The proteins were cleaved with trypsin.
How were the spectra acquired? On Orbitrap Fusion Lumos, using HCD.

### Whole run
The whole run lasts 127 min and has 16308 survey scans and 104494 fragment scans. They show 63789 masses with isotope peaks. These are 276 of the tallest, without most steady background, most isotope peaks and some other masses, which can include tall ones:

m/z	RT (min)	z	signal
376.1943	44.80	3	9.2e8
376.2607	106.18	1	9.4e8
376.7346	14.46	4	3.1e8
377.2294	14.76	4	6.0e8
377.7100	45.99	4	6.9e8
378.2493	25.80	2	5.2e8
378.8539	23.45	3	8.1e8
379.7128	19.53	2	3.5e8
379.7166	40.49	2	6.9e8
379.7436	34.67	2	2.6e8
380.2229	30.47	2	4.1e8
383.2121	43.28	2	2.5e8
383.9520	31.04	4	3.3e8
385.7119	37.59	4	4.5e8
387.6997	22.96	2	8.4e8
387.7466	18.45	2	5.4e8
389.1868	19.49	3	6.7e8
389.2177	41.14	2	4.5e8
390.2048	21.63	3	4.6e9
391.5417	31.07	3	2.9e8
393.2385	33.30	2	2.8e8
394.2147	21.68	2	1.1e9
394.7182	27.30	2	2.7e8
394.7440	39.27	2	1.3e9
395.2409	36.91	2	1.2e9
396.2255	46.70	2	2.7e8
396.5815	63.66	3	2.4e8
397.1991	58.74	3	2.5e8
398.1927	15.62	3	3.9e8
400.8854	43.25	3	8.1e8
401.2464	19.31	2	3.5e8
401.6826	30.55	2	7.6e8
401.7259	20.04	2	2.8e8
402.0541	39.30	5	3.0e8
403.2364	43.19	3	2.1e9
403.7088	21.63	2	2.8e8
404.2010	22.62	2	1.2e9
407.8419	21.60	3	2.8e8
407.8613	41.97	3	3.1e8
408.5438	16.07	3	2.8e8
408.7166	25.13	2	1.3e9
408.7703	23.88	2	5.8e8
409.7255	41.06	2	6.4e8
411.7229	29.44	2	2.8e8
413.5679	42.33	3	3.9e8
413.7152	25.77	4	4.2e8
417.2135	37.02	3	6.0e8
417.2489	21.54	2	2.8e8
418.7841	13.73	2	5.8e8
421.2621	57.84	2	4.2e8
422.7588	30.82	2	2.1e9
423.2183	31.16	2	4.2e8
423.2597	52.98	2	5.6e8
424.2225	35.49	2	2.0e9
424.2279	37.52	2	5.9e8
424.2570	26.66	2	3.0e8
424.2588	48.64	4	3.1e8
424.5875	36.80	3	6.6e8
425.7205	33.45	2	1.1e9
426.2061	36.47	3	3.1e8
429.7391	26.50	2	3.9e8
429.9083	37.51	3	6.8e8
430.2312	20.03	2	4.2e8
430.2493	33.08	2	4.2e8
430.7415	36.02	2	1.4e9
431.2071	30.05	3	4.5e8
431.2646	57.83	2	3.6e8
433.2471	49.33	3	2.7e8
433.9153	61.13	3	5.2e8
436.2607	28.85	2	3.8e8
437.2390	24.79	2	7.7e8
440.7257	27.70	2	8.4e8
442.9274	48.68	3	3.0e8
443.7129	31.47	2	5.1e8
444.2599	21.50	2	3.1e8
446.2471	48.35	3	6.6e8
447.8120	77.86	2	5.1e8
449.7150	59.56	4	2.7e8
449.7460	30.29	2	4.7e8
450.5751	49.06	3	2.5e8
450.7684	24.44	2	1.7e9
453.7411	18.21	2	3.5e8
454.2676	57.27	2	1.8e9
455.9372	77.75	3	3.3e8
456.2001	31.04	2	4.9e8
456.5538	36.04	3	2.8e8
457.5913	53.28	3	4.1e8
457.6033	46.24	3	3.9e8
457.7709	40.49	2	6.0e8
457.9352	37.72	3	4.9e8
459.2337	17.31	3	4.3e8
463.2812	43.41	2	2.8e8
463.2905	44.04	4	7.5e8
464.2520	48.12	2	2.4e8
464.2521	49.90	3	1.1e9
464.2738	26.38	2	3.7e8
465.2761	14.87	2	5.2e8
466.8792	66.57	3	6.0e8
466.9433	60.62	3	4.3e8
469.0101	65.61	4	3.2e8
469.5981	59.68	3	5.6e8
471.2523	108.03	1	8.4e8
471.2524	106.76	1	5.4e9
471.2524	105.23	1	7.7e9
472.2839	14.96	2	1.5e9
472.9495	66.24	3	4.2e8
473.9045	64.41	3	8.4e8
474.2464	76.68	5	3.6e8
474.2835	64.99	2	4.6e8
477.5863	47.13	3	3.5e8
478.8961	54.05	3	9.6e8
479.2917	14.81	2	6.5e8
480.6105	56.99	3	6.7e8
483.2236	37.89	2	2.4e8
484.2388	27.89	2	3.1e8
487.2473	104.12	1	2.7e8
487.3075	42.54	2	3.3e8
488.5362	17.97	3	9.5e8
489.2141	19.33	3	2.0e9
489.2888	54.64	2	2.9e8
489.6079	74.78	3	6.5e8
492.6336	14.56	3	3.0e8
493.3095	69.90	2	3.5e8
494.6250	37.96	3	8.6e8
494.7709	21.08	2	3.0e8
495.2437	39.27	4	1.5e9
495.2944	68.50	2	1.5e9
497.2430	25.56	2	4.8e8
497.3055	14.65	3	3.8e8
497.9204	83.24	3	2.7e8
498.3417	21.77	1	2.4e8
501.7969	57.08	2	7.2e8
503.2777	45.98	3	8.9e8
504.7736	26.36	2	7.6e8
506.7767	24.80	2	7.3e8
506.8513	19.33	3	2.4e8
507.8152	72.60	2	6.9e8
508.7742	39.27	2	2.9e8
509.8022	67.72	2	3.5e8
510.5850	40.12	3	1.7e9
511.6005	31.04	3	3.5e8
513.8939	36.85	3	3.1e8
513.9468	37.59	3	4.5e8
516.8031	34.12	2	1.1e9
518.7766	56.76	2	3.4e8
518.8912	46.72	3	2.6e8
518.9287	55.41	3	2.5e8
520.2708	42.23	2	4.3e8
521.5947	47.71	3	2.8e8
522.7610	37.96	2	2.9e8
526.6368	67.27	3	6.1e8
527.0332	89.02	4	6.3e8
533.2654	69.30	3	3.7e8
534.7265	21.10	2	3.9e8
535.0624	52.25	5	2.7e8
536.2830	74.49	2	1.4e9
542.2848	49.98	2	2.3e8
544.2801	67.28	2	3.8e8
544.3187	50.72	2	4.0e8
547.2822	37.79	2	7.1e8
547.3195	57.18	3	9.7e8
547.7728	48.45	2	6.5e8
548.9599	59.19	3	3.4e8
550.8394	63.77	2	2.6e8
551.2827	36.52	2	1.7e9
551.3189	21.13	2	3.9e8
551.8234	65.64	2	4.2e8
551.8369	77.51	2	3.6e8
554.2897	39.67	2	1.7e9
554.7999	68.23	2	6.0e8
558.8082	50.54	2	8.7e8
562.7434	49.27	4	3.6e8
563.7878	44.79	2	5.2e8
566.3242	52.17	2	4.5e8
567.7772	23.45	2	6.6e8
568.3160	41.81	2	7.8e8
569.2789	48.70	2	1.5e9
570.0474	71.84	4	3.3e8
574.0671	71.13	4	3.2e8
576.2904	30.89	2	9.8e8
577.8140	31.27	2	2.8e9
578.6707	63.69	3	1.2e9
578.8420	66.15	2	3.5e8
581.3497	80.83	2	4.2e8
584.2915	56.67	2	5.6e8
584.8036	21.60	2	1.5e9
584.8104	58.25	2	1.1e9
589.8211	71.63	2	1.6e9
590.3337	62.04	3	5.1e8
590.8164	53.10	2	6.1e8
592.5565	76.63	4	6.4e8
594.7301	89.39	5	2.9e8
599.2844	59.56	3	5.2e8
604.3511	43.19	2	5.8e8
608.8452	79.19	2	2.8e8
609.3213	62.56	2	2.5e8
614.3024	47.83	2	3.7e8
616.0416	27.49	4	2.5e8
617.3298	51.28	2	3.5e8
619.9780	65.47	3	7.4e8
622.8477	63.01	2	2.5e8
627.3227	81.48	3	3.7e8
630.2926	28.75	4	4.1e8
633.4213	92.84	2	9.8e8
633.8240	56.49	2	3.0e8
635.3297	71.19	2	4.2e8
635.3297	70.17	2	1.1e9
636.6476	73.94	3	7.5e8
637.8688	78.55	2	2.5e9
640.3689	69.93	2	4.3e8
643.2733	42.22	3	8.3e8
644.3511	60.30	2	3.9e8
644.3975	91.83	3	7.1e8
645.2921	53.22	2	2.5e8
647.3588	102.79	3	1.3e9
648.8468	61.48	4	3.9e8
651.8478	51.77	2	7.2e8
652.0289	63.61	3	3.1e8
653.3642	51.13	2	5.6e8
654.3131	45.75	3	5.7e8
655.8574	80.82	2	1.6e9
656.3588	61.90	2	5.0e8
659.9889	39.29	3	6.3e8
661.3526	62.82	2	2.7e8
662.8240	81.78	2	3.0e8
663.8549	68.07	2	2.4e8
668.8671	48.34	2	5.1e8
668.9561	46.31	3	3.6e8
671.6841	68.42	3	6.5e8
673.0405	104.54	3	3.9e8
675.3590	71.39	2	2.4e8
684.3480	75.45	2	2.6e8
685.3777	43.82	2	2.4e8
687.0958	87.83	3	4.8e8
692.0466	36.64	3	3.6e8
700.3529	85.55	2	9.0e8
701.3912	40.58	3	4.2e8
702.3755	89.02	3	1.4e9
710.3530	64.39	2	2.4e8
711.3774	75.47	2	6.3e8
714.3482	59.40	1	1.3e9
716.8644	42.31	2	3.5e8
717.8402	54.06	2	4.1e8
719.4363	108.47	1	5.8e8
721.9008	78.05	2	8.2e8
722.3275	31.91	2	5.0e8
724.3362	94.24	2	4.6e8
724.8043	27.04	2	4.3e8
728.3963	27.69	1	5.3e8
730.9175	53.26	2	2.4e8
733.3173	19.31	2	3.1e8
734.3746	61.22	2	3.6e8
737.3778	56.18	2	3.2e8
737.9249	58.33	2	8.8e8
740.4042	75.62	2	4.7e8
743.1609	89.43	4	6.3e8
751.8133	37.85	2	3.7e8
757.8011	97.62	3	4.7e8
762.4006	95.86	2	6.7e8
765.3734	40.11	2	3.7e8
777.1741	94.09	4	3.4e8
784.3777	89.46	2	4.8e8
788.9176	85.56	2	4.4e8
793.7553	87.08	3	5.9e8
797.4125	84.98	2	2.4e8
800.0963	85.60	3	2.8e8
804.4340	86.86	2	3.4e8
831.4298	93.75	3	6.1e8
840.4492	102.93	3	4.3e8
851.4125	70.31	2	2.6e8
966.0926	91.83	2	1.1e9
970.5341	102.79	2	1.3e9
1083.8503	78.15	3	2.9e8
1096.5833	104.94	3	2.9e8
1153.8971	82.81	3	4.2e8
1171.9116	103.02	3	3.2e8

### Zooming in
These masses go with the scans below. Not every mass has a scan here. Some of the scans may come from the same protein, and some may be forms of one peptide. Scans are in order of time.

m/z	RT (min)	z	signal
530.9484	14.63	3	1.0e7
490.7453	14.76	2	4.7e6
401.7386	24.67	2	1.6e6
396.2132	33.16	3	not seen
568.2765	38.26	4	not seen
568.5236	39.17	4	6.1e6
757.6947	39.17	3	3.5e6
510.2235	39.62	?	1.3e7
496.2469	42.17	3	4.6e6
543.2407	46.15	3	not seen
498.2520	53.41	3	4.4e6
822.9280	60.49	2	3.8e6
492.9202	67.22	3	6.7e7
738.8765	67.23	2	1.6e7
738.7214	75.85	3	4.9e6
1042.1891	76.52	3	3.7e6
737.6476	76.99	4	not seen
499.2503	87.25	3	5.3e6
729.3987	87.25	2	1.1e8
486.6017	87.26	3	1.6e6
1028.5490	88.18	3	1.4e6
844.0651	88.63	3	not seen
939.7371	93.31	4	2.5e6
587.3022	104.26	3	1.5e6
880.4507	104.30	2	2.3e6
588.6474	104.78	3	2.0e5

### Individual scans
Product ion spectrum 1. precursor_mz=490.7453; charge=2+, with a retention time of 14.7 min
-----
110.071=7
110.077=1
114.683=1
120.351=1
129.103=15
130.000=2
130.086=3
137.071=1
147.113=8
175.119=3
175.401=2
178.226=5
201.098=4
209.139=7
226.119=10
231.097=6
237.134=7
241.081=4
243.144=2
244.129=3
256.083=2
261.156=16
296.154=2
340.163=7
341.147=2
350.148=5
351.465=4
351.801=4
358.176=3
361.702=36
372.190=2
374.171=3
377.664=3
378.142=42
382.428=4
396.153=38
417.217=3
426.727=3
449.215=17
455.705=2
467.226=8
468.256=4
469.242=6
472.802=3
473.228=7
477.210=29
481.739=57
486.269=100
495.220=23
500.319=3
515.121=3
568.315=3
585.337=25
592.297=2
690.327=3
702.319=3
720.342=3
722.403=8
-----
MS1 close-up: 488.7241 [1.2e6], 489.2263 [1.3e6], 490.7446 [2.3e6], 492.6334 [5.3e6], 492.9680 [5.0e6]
Best match: EEHVPQNK
Confidence in the match: confident
Peak annotations: 110.071 = Imm-H, 129.103 = y1-H2O, 130.086 = y1-NH3, 147.113 = y1, 209.139 = internal HV-CO, 226.119 = internal PQ, 231.097 = a2, 237.134 = internal HV, 241.081 = b2-H2O, 243.144 = y2-H2O, 244.129 = y2-NH3, 261.156 = y2, 340.163 = internal PQN, 361.702 = y6^2, 372.190 = y3-NH3, 378.142 = b3-H2O, 396.153 = b3, 417.217 = y7-H2O^2, 467.226 = a4, 468.256 = y4-H2O, 469.242 = y4-NH3, 477.210 = b4-H2O, 481.739 = precursor-H2O^2, 486.269 = y4, 495.220 = b4, 568.315 = y5-NH3, 585.337 = y5, 702.319 = b6-H2O, 722.403 = y6

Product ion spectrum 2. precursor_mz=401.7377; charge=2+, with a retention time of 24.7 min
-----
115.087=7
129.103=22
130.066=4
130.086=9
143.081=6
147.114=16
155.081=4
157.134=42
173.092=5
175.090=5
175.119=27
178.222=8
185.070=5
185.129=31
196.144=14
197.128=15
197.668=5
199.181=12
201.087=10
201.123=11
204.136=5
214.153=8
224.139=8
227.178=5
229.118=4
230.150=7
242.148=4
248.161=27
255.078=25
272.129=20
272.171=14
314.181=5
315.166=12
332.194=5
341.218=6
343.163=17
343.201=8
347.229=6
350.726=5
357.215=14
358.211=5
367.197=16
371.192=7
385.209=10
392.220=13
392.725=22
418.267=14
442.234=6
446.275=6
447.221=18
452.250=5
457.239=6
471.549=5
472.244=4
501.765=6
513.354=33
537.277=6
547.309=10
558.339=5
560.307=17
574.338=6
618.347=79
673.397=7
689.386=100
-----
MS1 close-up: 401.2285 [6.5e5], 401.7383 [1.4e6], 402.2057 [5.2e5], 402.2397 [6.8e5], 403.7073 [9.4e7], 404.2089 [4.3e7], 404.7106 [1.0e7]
Best match: IAAEAVTK
Confidence in the match: confident
Peak annotations: 115.087 = internal AA-CO, 129.103 = y1-H2O, 130.086 = y1-NH3, 143.081 = internal AA, 147.114 = y1, 157.134 = a2, 173.092 = internal AE-CO, 185.129 = b2, 201.087 = internal AE, 201.123 = y4-NH3^2, 230.150 = y2-H2O, 248.161 = y2, 343.163 = internal AAEA, 347.229 = y3, 357.215 = a4, 367.197 = b4-H2O, 371.192 = internal AEAV, 385.209 = b4, 418.267 = y4, 547.309 = y5, 618.347 = y6, 689.386 = y7

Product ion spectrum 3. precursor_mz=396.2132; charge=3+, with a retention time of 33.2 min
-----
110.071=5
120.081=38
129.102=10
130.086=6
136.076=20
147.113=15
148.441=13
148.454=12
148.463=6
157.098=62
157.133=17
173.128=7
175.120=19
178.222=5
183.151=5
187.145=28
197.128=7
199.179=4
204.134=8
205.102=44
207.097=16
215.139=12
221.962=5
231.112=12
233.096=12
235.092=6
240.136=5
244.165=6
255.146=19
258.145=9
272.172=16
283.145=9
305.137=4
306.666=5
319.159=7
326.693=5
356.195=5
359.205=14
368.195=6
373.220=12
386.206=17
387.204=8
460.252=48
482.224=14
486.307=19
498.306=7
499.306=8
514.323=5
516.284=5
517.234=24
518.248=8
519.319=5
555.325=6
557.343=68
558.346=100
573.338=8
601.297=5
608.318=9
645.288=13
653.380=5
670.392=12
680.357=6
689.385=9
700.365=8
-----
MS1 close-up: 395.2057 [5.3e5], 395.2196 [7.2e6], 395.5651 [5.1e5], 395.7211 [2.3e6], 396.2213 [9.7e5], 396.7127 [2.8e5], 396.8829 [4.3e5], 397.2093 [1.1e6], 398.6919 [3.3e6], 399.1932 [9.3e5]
Best match: KEQMPLTSPR
Confidence in the match: confident
Peak annotations: 175.120 = y1, 240.136 = b2-H2O, 255.146 = y2-NH3, 258.145 = b2, 272.172 = y2, 326.693 = y6-H2O^2, 359.205 = y3, 368.195 = b3-H2O, 386.206 = b3, 460.252 = y4, 555.325 = y5-H2O, 573.338 = y5, 670.392 = y6

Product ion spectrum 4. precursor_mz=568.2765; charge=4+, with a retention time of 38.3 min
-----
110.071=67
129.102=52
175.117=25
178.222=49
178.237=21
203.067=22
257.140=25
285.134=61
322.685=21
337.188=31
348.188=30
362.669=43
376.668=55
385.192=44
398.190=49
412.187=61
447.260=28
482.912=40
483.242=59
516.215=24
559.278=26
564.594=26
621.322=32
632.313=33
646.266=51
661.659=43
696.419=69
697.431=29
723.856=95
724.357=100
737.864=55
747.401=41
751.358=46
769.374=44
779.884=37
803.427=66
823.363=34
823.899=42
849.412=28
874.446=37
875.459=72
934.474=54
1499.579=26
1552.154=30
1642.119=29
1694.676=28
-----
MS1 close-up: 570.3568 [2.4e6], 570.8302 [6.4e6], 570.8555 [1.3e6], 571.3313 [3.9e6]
Best match: GC[Carbamidomethyl]GRPSHAPC[Carbamidomethyl]LGIHHAEWAR selected as M+1
Confidence in the match: leaning
Peak annotations: 110.071 = Imm-H, 175.117 = y1, 376.668 = b7^2, 385.192 = y6^2, 412.187 = b8^2, 482.912 = y12^3, 483.242 = y12^3 iso1, 632.313 = y5, 723.856 = y12^2, 724.357 = y12^2 iso1, 751.358 = y6-H2O, 769.374 = y6, 823.363 = b8

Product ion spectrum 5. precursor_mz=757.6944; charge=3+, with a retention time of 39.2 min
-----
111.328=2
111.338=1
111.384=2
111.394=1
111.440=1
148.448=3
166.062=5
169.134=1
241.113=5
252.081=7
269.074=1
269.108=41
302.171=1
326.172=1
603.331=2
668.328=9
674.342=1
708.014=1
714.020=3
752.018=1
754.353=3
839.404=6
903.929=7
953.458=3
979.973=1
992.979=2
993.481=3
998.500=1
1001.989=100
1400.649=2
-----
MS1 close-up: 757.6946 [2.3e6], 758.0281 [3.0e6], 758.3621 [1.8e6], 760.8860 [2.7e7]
Best match: MHPVEGIC[Carbamidomethyl]SSGTPVTDSQGRR
Confidence in the match: fairly confident
Peak annotations: 241.113 = a2, 269.108 = b2, 302.171 = y5^2, 326.172 = internal PVE, 603.331 = y5, 668.328 = y19^3, 674.342 = y13^2, 752.018 = precursor-NH3^3, 754.353 = y14^2, 839.404 = y16^2, 903.929 = y17^2, 953.458 = y18^2, 992.979 = y19-H2O^2, 993.481 = y19-NH3^2, 998.500 = y9-NH3, 1001.989 = y19^2

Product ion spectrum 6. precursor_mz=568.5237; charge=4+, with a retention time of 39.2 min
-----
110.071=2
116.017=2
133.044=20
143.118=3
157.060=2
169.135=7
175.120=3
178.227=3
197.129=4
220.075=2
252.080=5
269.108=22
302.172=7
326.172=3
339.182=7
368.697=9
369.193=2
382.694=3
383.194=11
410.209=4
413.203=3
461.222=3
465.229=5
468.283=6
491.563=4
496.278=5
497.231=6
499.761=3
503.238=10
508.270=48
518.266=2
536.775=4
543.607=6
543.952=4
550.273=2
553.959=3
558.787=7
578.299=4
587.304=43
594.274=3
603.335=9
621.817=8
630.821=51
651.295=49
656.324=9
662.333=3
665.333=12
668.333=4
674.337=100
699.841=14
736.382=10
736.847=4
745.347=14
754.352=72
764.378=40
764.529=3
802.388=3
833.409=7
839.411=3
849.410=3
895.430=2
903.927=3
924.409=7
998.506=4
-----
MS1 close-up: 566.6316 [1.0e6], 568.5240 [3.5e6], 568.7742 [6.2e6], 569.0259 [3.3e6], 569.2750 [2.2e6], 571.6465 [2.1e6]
The same neutral mass as scan 5, in a different charge state and at about the same time. Shared peaks include scan 5's b2, y5, y5^2, y13^2, y14^2, y16^2, y17^2 and y19^3.
Best match: MHPVEGIC[Carbamidomethyl]SSGTPVTDSQGRR
Confidence in the match: confident
Peak annotations: 110.071 = Imm-H, 133.044 = Imm-C(cam), 169.135 = internal PV-CO, 175.120 = y1, 197.129 = internal PV, 269.108 = b2, 302.172 = y5^2, 326.172 = internal PVE, 339.182 = y9^3, 382.694 = b7^2, 383.194 = internal PVEG, 410.209 = y7^2, 413.203 = internal PVTD, 465.229 = b4, 496.278 = internal PVEGI, 499.761 = y9-NH3^2, 503.238 = y14^3, 508.270 = y9^2, 578.299 = y11-H2O^2, 587.304 = y11^2, 594.274 = b5, 603.335 = y5, 621.817 = y12-H2O^2, 630.821 = y12^2, 651.295 = b6, 665.333 = y13-H2O^2, 668.333 = y19^3, 674.337 = y13^2, 736.382 = a7, 745.347 = y14-H2O^2, 754.352 = y14^2, 764.378 = b7, 802.388 = y7-NH3, 839.411 = y16^2, 903.927 = y17^2, 924.409 = b8, 998.506 = y9-NH3

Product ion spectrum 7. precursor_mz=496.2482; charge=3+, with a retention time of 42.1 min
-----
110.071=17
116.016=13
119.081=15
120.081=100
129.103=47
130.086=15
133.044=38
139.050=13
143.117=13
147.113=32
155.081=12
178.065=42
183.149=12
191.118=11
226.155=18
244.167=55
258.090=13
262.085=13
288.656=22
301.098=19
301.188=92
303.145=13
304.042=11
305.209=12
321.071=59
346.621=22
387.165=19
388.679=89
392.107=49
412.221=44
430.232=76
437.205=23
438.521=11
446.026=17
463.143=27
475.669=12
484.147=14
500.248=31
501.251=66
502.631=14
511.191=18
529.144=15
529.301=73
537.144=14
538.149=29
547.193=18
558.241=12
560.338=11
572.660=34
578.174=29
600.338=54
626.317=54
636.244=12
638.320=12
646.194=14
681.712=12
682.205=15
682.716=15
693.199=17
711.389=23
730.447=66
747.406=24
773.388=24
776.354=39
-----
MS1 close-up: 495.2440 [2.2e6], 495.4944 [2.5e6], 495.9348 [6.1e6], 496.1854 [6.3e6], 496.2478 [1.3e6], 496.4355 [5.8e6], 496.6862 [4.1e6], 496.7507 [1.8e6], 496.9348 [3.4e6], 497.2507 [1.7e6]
Best match: FRYHGDPIPC[Carbamidomethyl]PK
Confidence in the match: fairly confident
Peak annotations: 110.071 = Imm-H, 120.081 = Imm-F, 129.103 = y1-H2O, 130.086 = y1-NH3, 133.044 = Imm-C(cam), 147.113 = y1, 226.155 = y2-H2O, 244.167 = y2, 388.679 = b6^2, 437.205 = b7^2, 501.251 = y4, 711.389 = y6, 776.354 = b6

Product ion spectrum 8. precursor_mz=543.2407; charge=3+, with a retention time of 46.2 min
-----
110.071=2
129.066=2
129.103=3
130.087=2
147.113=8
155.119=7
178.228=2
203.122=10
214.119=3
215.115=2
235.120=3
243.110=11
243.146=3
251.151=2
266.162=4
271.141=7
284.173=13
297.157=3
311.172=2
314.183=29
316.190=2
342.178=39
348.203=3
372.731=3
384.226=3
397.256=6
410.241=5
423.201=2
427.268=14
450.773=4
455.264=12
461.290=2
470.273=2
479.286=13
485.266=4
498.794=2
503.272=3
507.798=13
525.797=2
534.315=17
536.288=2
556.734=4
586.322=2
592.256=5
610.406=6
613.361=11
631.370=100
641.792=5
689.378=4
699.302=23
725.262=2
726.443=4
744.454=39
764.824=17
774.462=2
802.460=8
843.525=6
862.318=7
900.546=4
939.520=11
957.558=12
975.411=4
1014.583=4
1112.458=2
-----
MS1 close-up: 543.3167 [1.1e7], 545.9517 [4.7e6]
Best match: VMDVAHIHEEC[Carbamidomethyl]C[Carbamidomethyl]K
Confidence in the match: confident
Peak annotations: 110.071 = Imm-H, 129.103 = y1-H2O, 130.087 = y1-NH3, 147.113 = y1, 203.122 = a2, 556.734 = y8^2, 592.256 = y9^2, 641.792 = y10^2, 699.302 = y11^2, 725.262 = y5, 764.824 = y12^2, 862.318 = y6, 975.411 = y7, 1112.458 = y8

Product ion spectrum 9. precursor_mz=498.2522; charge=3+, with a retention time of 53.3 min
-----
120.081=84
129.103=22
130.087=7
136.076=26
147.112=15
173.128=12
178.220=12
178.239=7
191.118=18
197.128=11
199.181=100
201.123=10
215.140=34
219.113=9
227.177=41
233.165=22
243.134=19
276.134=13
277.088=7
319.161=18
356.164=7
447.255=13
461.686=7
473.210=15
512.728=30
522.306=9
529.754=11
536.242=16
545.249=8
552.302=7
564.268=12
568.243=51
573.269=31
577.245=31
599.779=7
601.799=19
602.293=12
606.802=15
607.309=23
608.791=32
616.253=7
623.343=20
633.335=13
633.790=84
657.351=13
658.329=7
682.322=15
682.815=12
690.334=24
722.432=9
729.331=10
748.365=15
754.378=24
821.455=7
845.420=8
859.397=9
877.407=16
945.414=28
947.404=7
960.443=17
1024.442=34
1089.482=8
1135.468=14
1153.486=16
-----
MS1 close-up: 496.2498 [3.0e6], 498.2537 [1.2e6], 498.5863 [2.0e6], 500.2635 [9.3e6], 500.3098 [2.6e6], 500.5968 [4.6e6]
Best match: LLIEM[Oxidation]EDWKGDK
Confidence in the match: confident
Peak annotations: 129.103 = y1-H2O, 130.087 = y1-NH3, 147.112 = y1, 199.181 = a2, 215.140 = internal IE-CO, 227.177 = b2, 243.134 = internal IE, 277.088 = internal EM[Oxidation], 319.161 = y3, 447.255 = y4, 512.728 = y8^2, 545.249 = y9-CH4SO^2, 568.243 = y9-H2O^2, 577.245 = y9^2, 607.309 = b10-H2O^2, 633.335 = y5, 633.790 = y10^2, 658.329 = y11-CH4SO^2, 690.334 = y11^2, 748.365 = y6, 859.397 = y7-H2O, 877.407 = y7, 960.443 = y8-CH4SO, 1024.442 = y8, 1089.482 = y9-CH4SO, 1135.468 = y9-H2O, 1153.486 = y9

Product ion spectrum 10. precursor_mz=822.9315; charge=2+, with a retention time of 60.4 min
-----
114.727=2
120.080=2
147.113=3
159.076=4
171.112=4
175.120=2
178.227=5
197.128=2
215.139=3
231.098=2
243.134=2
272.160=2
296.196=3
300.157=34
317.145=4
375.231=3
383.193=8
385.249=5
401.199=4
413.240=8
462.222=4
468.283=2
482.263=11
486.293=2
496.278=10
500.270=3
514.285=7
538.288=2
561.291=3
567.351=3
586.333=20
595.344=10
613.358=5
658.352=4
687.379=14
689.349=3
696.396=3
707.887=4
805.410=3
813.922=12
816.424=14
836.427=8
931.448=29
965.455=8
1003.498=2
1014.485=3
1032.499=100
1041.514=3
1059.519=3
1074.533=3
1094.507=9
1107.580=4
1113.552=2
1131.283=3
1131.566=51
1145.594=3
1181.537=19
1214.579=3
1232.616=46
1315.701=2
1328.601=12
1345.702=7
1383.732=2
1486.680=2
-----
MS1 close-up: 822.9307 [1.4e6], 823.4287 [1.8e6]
Best match: LGELTVTDETPNSLR
Confidence in the match: confident
Peak annotations: 171.112 = b2, 175.120 = y1, 197.128 = internal LT-H2O, 215.139 = internal LT, 231.098 = internal ET, 243.134 = internal EL, 272.160 = a3, 300.157 = b3, 375.231 = y3, 385.249 = a4, 413.240 = b4, 486.293 = a5, 496.278 = b5-H2O, 514.285 = b5, 586.333 = y5, 595.344 = b6-H2O, 613.358 = b6, 687.379 = y6, 696.396 = b7-H2O, 813.922 = precursor-H2O^2, 816.424 = y7, 931.448 = y8, 1014.485 = y9-H2O, 1032.499 = y9, 1041.514 = b10-H2O, 1059.519 = b10, 1113.552 = y10-H2O, 1131.566 = y10, 1232.616 = y11, 1345.702 = y12
Likely interfering peptide: SAGTFSEEFQVDEAK (2+), giving 147.113 = y1, 159.076 = b2, 317.145 = b4, 462.222 = y4, 561.291 = y5, 689.349 = y6, 965.455 = y8, 1094.507 = y9, 1181.537 = y10, 1328.601 = y11, 1486.680 = y13

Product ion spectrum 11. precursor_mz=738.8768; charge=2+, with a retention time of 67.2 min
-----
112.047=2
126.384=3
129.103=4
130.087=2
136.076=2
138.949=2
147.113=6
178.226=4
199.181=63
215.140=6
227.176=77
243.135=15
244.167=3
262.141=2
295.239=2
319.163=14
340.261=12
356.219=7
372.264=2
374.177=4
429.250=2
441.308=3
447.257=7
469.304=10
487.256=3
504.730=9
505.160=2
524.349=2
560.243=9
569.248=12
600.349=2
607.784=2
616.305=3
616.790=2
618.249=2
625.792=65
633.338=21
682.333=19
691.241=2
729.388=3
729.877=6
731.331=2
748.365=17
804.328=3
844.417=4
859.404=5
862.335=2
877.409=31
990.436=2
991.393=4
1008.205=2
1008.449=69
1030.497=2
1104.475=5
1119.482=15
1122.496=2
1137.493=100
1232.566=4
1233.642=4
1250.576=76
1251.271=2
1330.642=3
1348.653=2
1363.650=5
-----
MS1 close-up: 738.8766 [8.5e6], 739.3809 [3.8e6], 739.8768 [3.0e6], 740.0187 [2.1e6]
Relative to scan 9, the neutral mass is about 16.00 Da lighter. Shared peaks include scan 9's b2, y1, y3, y4, y5, y6 and y7. Shifted by that mass, divided by the ion's charge: scan 9's y8 to 1008.449, y8^2 to 504.730, y9 to 1137.493, y9^2 to 569.248, y10^2 to 625.792.
Best match: LLIEMEDWKGDK
Confidence in the match: confident
Peak annotations: 129.103 = y1-H2O, 130.087 = y1-NH3, 147.113 = y1, 199.181 = a2, 215.140 = internal IE-CO, 227.176 = b2, 243.135 = internal IE, 262.141 = y2, 319.163 = y3, 340.261 = b3, 356.219 = internal LIE, 374.177 = internal IEM, 429.250 = y4-H2O, 441.308 = a4, 447.257 = y4, 469.304 = b4, 504.730 = y8^2, 505.160 = internal EMED, 560.243 = y9-H2O^2, 569.248 = y9^2, 600.349 = b5, 616.305 = y5-NH3, 616.790 = y10-H2O^2, 625.792 = y10^2, 633.338 = y5, 682.333 = y11^2, 729.388 = b6, 729.877 = precursor-H2O^2, 731.331 = y6-NH3, 748.365 = y6, 844.417 = b7, 859.404 = y7-H2O, 877.409 = y7, 990.436 = y8-H2O, 1008.449 = y8, 1030.497 = b8, 1119.482 = y9-H2O, 1137.493 = y9, 1232.566 = y10-H2O, 1250.576 = y10, 1330.642 = b11, 1363.650 = y11

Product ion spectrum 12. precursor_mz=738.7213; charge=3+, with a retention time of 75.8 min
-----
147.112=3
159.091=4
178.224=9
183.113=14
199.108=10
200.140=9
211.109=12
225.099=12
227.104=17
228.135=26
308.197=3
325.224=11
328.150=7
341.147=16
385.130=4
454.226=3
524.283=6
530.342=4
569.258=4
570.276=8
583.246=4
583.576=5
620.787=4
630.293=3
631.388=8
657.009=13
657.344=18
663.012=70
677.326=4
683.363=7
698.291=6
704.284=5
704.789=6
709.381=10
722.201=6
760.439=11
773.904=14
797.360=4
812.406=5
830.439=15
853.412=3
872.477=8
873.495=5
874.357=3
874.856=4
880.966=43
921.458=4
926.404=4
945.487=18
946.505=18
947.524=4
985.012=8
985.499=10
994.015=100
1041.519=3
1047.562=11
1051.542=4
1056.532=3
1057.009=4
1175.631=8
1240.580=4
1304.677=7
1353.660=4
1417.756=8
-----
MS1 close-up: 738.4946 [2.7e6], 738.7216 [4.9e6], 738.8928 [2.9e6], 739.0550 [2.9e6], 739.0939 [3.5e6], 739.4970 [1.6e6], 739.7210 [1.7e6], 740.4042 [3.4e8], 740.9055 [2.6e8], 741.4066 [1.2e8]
Best match: LNPETLELEQTWETNIRK
Confidence in the match: confident
Peak annotations: 147.112 = y1, 159.091 = Imm-W, 199.108 = internal PE-CO, 200.140 = a2, 211.109 = b2-NH3, 227.104 = internal PE, 228.135 = b2, 328.150 = internal PET, 341.147 = internal NPE, 454.226 = b4, 524.283 = y8^2, 530.342 = y4, 570.276 = internal PETLE, 631.388 = y5, 663.012 = y16^3, 683.363 = internal PETLEL, 709.381 = y11^2, 760.439 = y6, 773.904 = y12^2, 830.439 = y13^2, 880.966 = y14^2, 945.487 = y15^2, 946.505 = y7, 985.012 = y16-H2O^2, 985.499 = y16-NH3^2, 994.015 = y16^2, 1047.562 = y8, 1175.631 = y9, 1304.677 = y10, 1417.756 = y11

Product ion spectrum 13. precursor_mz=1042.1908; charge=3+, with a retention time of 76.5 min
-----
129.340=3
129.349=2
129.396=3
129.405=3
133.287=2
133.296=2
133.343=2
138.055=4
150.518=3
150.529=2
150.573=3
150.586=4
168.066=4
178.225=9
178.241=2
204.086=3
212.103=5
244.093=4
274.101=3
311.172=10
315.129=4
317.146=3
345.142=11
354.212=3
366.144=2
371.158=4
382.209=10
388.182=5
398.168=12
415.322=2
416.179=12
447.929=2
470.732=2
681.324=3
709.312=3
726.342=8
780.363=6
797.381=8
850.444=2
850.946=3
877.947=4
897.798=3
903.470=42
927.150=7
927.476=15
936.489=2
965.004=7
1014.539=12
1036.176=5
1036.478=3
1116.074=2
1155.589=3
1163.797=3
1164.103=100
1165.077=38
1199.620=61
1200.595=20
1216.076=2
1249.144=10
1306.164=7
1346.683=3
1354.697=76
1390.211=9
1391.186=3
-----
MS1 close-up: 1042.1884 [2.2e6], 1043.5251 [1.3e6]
Best match: TDGAAPNVAPSDVGGGGGSNRELTITWAPLSR selected as M+1
Confidence in the match: fairly confident
Peak annotations: 212.103 = internal PN, 244.093 = internal DGA, 274.101 = b3, 311.172 = internal PNV, 315.129 = internal DGAA, 317.146 = a4, 345.142 = b4, 371.158 = internal APSD, 382.209 = internal APNV, 388.182 = a5, 398.168 = b5-H2O, 416.179 = b5, 709.312 = b8-NH3, 726.342 = b8, 780.363 = b9-NH3, 797.381 = b9, 927.476 = y18-H2O^2, 936.489 = y18^2, 965.004 = y19^2, 1014.539 = y20^2, 1036.176 = precursor-NH3^3, 1155.589 = y23-NH3^2, 1164.103 = y23^2, 1199.620 = y24^2, 1249.144 = y25^2, 1306.164 = y26^2, 1354.697 = y27^2, 1390.211 = y28^2

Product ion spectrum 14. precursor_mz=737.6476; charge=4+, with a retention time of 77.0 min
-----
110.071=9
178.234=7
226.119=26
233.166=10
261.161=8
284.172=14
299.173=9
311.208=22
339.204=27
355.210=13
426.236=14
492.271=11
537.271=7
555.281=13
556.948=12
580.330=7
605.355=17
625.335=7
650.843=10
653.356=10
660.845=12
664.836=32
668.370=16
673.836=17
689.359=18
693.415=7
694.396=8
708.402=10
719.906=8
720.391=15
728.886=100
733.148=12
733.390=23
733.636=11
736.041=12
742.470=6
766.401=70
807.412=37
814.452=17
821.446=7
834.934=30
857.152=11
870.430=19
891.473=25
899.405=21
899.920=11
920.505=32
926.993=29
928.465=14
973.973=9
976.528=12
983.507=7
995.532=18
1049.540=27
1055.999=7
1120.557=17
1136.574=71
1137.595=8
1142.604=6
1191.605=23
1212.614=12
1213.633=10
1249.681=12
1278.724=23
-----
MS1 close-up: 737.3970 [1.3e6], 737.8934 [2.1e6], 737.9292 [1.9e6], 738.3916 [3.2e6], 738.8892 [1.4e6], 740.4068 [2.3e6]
Best match: RYFLLSSQVALHPEYREDLAALQAR selected as M+1
Confidence in the match: fairly confident
Peak annotations: 110.071 = Imm-H, 299.173 = internal QVA, 556.948 = y14^3, 580.330 = b4, 653.356 = y11^2, 693.415 = b5, 708.402 = b12^2, 733.148 = precursor-NH3^4, 742.470 = y7, 766.401 = y13^2, 821.446 = b14^2, 834.934 = y14^2, 891.473 = y15^2, 926.993 = y16^2, 976.528 = y17^2, 995.532 = b8, 1278.724 = b11

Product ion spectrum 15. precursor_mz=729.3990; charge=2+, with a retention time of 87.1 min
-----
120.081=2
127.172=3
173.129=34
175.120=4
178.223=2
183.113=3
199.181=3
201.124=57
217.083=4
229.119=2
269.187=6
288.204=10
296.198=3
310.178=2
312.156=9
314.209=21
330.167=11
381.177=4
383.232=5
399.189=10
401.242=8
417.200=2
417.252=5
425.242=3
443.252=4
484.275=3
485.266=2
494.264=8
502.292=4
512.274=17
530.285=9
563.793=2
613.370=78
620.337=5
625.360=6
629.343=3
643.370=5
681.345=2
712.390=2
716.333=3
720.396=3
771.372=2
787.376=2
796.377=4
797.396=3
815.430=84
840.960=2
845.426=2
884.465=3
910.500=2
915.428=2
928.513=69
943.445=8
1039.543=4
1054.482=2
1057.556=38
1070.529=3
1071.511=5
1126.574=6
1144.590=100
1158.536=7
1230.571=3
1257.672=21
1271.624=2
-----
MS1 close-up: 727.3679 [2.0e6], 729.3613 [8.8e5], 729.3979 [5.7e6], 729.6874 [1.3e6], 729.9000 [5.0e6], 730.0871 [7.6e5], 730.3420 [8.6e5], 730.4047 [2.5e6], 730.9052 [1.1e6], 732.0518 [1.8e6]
Best match: SLLSELSDPVELR
Confidence in the match: confident
Peak annotations: 173.129 = a2, 175.120 = y1, 183.113 = b2-H2O, 201.124 = b2, 217.083 = internal SE, 229.119 = internal VE, 288.204 = y2, 296.198 = b3-H2O, 312.156 = internal DPV, 314.209 = b3, 330.167 = internal LSE, 383.232 = b4-H2O, 399.189 = internal SDPV, 401.242 = b4, 417.200 = internal SELS, 417.252 = y3, 443.252 = internal LLSE, 502.292 = a5, 512.274 = b5-H2O, 530.285 = b5, 563.793 = y10-H2O^2, 613.370 = y5, 620.337 = y11-H2O^2, 625.360 = b6-H2O, 629.343 = y11^2, 643.370 = b6, 712.390 = b7-H2O, 720.396 = precursor-H2O^2, 815.430 = y7, 845.426 = b8, 910.500 = y8-H2O, 928.513 = y8, 1039.543 = y9-H2O, 1057.556 = y9, 1126.574 = y10-H2O, 1144.590 = y10, 1257.672 = y11

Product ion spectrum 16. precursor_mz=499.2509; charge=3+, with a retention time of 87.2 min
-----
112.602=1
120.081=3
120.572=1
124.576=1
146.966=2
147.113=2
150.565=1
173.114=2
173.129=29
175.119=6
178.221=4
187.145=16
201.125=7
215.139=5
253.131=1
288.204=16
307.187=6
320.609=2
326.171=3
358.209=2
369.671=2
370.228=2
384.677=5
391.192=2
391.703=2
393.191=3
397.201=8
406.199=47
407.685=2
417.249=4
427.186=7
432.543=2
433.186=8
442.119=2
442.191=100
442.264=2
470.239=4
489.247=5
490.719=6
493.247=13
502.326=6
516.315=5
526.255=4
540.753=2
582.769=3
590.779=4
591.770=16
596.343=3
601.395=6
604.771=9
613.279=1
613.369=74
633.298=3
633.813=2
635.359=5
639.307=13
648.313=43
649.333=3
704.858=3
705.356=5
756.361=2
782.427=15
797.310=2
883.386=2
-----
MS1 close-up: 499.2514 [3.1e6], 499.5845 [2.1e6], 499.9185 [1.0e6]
Relative to scan 15, the neutral mass is about 37.95 Da heavier. Shared peaks include scan 15's b2, y1, y2, y3 and y5. Moved by the same mass, divided by the ion's charge: scan 15's b8 to 883.386, y11^2 to 648.313.
Best match: SLLSELSDPVELR plus a calcium ion in place of two protons (+37.947 Da), site not determined
Confidence in the match: fairly confident
Peak annotations: 173.129 = a2, 175.119 = y1, 201.125 = b2, 288.204 = y2, 307.187 = y5^2, 326.171 = internal PVE, 417.249 = y3, 427.186 = y7^2, 432.543 = y11^3, 470.239 = y12^3, 493.247 = precursor-H2O^3, 516.315 = y4, 582.769 = y10-H2O^2, 591.770 = y10^2, 596.343 = y5-NH3, 613.369 = y5, 639.307 = y11-H2O^2, 648.313 = y11^2, 704.858 = y12^2, 705.356 = y12^2 iso1, 883.386 = b8

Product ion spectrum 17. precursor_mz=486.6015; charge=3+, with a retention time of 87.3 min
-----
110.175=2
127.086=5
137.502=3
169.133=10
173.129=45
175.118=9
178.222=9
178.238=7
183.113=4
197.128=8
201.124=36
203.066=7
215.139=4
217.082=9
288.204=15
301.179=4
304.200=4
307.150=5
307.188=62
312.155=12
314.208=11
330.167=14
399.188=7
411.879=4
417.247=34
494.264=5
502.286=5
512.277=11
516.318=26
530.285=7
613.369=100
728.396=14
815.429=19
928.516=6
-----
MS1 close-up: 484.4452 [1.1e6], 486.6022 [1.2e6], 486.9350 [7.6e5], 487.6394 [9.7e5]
Same neutral mass as scan 15, in a different charge state and at about the same time. Recurring here: scan 15's b3, b5, y1, y2, y3, y5, y7 and y8.
Best match: SLLSELSDPVELR
Confidence in the match: confident
Peak annotations: 169.133 = internal PV-CO, 173.129 = a2, 175.118 = y1, 183.113 = b2-H2O, 197.128 = internal PV, 201.124 = b2, 203.066 = internal SD, 217.082 = internal SE, 288.204 = y2, 307.188 = y5^2, 312.155 = internal DPV, 314.208 = b3, 330.167 = internal LSE, 399.188 = internal SDPV, 417.247 = y3, 502.286 = a5, 512.277 = b5-H2O, 516.318 = y4, 530.285 = b5, 613.369 = y5, 728.396 = y6, 815.429 = y7, 928.516 = y8

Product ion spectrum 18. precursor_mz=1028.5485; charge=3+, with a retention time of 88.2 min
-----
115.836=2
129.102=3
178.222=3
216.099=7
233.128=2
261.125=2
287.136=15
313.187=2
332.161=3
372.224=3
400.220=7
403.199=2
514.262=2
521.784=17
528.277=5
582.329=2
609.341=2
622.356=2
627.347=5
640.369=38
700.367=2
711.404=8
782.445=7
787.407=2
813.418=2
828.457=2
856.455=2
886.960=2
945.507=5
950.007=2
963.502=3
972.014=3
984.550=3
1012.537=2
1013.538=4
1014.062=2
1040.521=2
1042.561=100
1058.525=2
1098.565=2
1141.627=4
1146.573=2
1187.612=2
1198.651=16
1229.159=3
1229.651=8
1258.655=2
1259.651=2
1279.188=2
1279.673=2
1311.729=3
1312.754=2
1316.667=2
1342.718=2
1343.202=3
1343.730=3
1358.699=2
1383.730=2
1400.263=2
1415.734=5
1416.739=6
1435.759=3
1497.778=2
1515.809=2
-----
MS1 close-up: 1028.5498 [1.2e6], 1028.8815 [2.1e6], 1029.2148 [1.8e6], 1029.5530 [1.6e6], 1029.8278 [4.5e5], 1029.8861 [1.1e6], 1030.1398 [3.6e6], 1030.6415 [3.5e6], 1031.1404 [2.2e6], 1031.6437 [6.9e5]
Best match: SQAIQVGTSWKPVDQFLGVPYAAPPLGEK
Confidence in the match: confident
Peak annotations: 129.102 = y1-H2O, 216.099 = b2, 233.128 = internal PY-CO, 261.125 = internal PY, 287.136 = b3, 313.187 = internal QAI, 332.161 = internal PYA, 372.224 = a4, 400.220 = b4, 403.199 = internal PYAA, 521.784 = y10^2, 528.277 = b5, 609.341 = b6-H2O, 622.356 = y6-H2O, 627.347 = b6, 640.369 = y6, 700.367 = internal PVDQFL, 711.404 = y7, 782.445 = y8, 813.418 = b15^2, 886.960 = b16^2, 945.507 = y9, 963.502 = b18-NH3^2, 972.014 = b18^2, 1012.537 = b19-H2O^2, 1040.521 = b10-H2O, 1042.561 = y10, 1058.525 = b10, 1141.627 = y11, 1198.651 = y12, 1229.159 = y23^2, 1229.651 = y23^2 iso1, 1311.729 = y13, 1342.718 = y25^2, 1497.778 = b14

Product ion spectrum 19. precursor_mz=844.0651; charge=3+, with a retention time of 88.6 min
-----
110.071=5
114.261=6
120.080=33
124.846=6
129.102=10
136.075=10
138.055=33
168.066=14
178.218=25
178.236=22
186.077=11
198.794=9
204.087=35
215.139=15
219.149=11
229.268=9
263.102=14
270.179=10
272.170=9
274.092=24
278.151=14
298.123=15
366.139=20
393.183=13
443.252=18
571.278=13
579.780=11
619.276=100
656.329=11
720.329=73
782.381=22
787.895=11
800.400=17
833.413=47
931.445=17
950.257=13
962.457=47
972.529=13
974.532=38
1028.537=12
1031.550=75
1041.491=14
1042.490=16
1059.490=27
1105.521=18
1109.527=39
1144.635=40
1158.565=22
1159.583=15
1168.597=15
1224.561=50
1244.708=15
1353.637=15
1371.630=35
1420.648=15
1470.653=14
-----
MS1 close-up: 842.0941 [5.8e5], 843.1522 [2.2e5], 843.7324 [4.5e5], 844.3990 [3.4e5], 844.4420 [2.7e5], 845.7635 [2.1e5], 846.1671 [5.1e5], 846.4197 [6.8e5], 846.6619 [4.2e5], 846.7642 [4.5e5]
Best match: EWIKENMQVFDFELTPEDMK selected as M+1
Confidence in the match: confident
Peak annotations: 120.080 = Imm-F, 129.102 = y1-H2O, 215.139 = internal LT, 263.102 = internal FD, 278.151 = y2, 298.123 = b2-H2O, 393.183 = y3, 571.278 = b9-NH3^2, 579.780 = b9^2, 619.276 = y5, 720.329 = y6, 782.381 = b6-H2O, 800.400 = b6, 833.413 = y7, 931.445 = b7, 962.457 = y8, 1041.491 = b8-H2O, 1042.490 = y17-NH3^2, 1059.490 = b8, 1109.527 = y9, 1158.565 = b9, 1224.561 = y10, 1353.637 = y11-H2O, 1371.630 = y11, 1420.648 = b11, 1470.653 = y12

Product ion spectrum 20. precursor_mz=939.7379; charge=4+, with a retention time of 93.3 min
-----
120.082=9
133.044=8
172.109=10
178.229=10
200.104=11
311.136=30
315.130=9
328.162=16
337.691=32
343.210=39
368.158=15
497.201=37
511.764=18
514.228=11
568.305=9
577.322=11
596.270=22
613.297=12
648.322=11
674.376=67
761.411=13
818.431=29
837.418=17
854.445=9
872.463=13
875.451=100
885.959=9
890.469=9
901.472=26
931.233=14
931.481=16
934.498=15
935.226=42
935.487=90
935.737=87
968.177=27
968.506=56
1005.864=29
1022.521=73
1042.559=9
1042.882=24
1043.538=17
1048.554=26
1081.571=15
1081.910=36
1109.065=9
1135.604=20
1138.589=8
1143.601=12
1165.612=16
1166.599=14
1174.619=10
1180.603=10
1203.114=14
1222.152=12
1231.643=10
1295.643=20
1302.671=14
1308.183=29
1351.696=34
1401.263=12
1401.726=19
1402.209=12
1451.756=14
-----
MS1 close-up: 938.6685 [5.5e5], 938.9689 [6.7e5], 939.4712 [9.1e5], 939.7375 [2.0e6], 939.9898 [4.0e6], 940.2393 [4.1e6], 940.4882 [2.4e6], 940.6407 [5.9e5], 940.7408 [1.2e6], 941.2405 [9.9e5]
Best match: QAQGEVQLTVSPLPALRDDDTLLC[Carbamidomethyl]LFGGSPPHPAR
Confidence in the match: confident
Peak annotations: 120.082 = Imm-F, 133.044 = Imm-C(cam), 172.109 = y3^2, 200.104 = b2, 311.136 = b3-NH3, 315.130 = internal QGE, 328.162 = b3, 337.691 = y6^2, 343.210 = y3, 368.158 = b4-NH3, 497.201 = b5-NH3, 511.764 = y10^2, 514.228 = b5, 568.305 = y11^2, 577.322 = y5, 596.270 = b6-NH3, 613.297 = b6, 648.322 = y12^2, 674.376 = y6, 761.411 = y7, 818.431 = y8, 837.418 = b8-NH3, 854.445 = b8, 872.463 = y24^3, 875.451 = y9, 901.472 = y25^3, 934.498 = y26^3, 935.226 = precursor-H2O^4, 935.487 = precursor-NH3^4, 935.737 = precursor-NH3^4 iso1, 968.177 = y27^3, 968.506 = y27^3 iso1, 1005.864 = y28^3, 1022.521 = y10, 1048.554 = y29^3, 1081.571 = y30^3, 1081.910 = y30^3 iso1, 1109.065 = b21-H2O^2, 1135.604 = y11, 1138.589 = b32^3, 1143.601 = y32^3, 1165.612 = b22-H2O^2, 1174.619 = b22^2, 1203.114 = y22^2, 1222.152 = b23-H2O^2, 1295.643 = y12, 1302.671 = b24-NH3^2, 1308.183 = y24^2, 1351.696 = y25^2, 1451.756 = y27^2

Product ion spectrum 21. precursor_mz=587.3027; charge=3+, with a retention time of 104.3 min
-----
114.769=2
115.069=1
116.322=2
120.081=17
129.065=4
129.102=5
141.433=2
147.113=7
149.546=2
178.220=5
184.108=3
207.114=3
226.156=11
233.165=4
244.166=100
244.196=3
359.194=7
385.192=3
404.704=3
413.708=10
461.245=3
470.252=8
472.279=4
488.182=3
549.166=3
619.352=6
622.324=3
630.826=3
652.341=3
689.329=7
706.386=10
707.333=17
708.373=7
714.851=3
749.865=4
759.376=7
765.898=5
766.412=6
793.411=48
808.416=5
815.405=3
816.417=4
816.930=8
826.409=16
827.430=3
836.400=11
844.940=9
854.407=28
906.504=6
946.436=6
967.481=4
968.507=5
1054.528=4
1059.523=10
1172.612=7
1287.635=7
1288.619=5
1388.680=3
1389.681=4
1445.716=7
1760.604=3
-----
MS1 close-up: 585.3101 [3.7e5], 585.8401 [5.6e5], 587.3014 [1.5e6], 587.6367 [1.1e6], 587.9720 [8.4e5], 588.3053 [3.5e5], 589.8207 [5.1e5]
Best match: AGTDLLNFLSSFIDPK plus a sodium ion in place of a proton (+21.982 Da), site not determined
Confidence in the match: fairly confident
Peak annotations: 120.081 = Imm-F, 129.065 = b2, 129.102 = y1-H2O, 147.113 = y1, 226.156 = y2-H2O, 244.166 = y2, 359.194 = y3, 472.279 = y4, 619.352 = y5, 689.329 = b7-H2O, 706.386 = y6, 707.333 = b7, 765.898 = y13^2, 793.411 = y7, 816.417 = y14^2, 826.409 = a8, 836.400 = b8-H2O, 844.940 = y15^2, 854.407 = b8, 906.504 = y8, 967.481 = b9, 1054.528 = b10, 1288.619 = b12

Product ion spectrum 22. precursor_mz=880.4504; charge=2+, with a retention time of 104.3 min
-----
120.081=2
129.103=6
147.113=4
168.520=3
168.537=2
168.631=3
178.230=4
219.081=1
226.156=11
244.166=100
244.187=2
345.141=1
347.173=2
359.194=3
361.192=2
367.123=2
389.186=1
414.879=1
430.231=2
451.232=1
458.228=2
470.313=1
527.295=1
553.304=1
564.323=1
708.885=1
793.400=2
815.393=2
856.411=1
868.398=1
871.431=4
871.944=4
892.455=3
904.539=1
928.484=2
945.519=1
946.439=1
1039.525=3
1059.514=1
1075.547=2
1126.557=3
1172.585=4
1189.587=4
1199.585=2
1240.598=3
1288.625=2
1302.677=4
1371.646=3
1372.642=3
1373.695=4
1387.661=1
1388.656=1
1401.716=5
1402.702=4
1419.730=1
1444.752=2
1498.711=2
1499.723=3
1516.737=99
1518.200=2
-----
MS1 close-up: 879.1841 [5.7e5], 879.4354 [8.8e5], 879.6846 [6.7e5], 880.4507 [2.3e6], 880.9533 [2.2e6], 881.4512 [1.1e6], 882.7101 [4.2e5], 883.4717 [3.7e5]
Best match: unidentified

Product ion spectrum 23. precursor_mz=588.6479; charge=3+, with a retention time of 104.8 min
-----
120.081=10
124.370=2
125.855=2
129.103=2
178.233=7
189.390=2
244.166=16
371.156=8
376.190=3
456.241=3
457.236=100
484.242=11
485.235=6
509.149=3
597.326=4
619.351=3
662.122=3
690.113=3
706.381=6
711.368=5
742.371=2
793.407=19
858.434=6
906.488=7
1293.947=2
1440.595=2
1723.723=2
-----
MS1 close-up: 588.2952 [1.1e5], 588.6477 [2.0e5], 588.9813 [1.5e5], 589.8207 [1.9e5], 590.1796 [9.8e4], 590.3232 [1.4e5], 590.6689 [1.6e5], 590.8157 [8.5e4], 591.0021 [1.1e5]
Compared with scan 21, the neutral mass is about 4.04 Da heavier. Recurring here: scan 21's y2, y5, y6, y7 and y8. Moved by the same mass: that scan's b7 to 711.368, b8 to 858.434.
Best match: [Delta:H(2)C(2)]-AGTDLLNFLSSFIDPK
Confidence in the match: fairly confident
Peak annotations: 120.081 = Imm-F, 129.103 = y1-H2O, 244.166 = y2, 371.156 = b4, 376.190 = internal FID, 484.242 = b5, 597.326 = b6, 619.351 = y5, 706.381 = y6, 711.368 = b7, 793.407 = y7, 858.434 = b8, 906.488 = y8

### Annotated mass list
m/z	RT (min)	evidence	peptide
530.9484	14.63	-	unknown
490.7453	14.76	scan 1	EEHVPQNK
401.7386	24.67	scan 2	IAAEAVTK
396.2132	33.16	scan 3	KEQMPLTSPR
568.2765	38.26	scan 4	GC[Carbamidomethyl]GRPSHAPC[Carbamidomethyl]LGIHHAEWAR selected as M+1 (uncertain)
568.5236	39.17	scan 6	MHPVEGIC[Carbamidomethyl]SSGTPVTDSQGRR
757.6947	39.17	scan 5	MHPVEGIC[Carbamidomethyl]SSGTPVTDSQGRR
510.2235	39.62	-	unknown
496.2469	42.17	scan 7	FRYHGDPIPC[Carbamidomethyl]PK
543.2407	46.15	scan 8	VMDVAHIHEEC[Carbamidomethyl]C[Carbamidomethyl]K
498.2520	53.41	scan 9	LLIEM[Oxidation]EDWKGDK
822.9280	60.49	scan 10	LGELTVTDETPNSLR
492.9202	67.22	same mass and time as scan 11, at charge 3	LLIEMEDWKGDK
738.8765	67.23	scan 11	LLIEMEDWKGDK
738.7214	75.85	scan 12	LNPETLELEQTWETNIRK
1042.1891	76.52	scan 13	TDGAAPNVAPSDVGGGGGSNRELTITWAPLSR selected as M+1
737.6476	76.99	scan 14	RYFLLSSQVALHPEYREDLAALQAR selected as M+1
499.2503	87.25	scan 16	SLLSELSDPVELR plus a calcium ion in place of two protons (+37.947 Da), site not determined
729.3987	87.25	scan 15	SLLSELSDPVELR
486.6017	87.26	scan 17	SLLSELSDPVELR
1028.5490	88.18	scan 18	SQAIQVGTSWKPVDQFLGVPYAAPPLGEK
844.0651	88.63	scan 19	EWIKENMQVFDFELTPEDMK selected as M+1
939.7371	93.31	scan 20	QAQGEVQLTVSPLPALRDDDTLLC[Carbamidomethyl]LFGGSPPHPAR
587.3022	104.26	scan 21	AGTDLLNFLSSFIDPK with a sodium ion in place of a proton (+21.982 Da); the site is not settled
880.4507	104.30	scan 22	unknown
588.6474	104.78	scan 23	[Delta:H(2)C(2)]-AGTDLLNFLSSFIDPK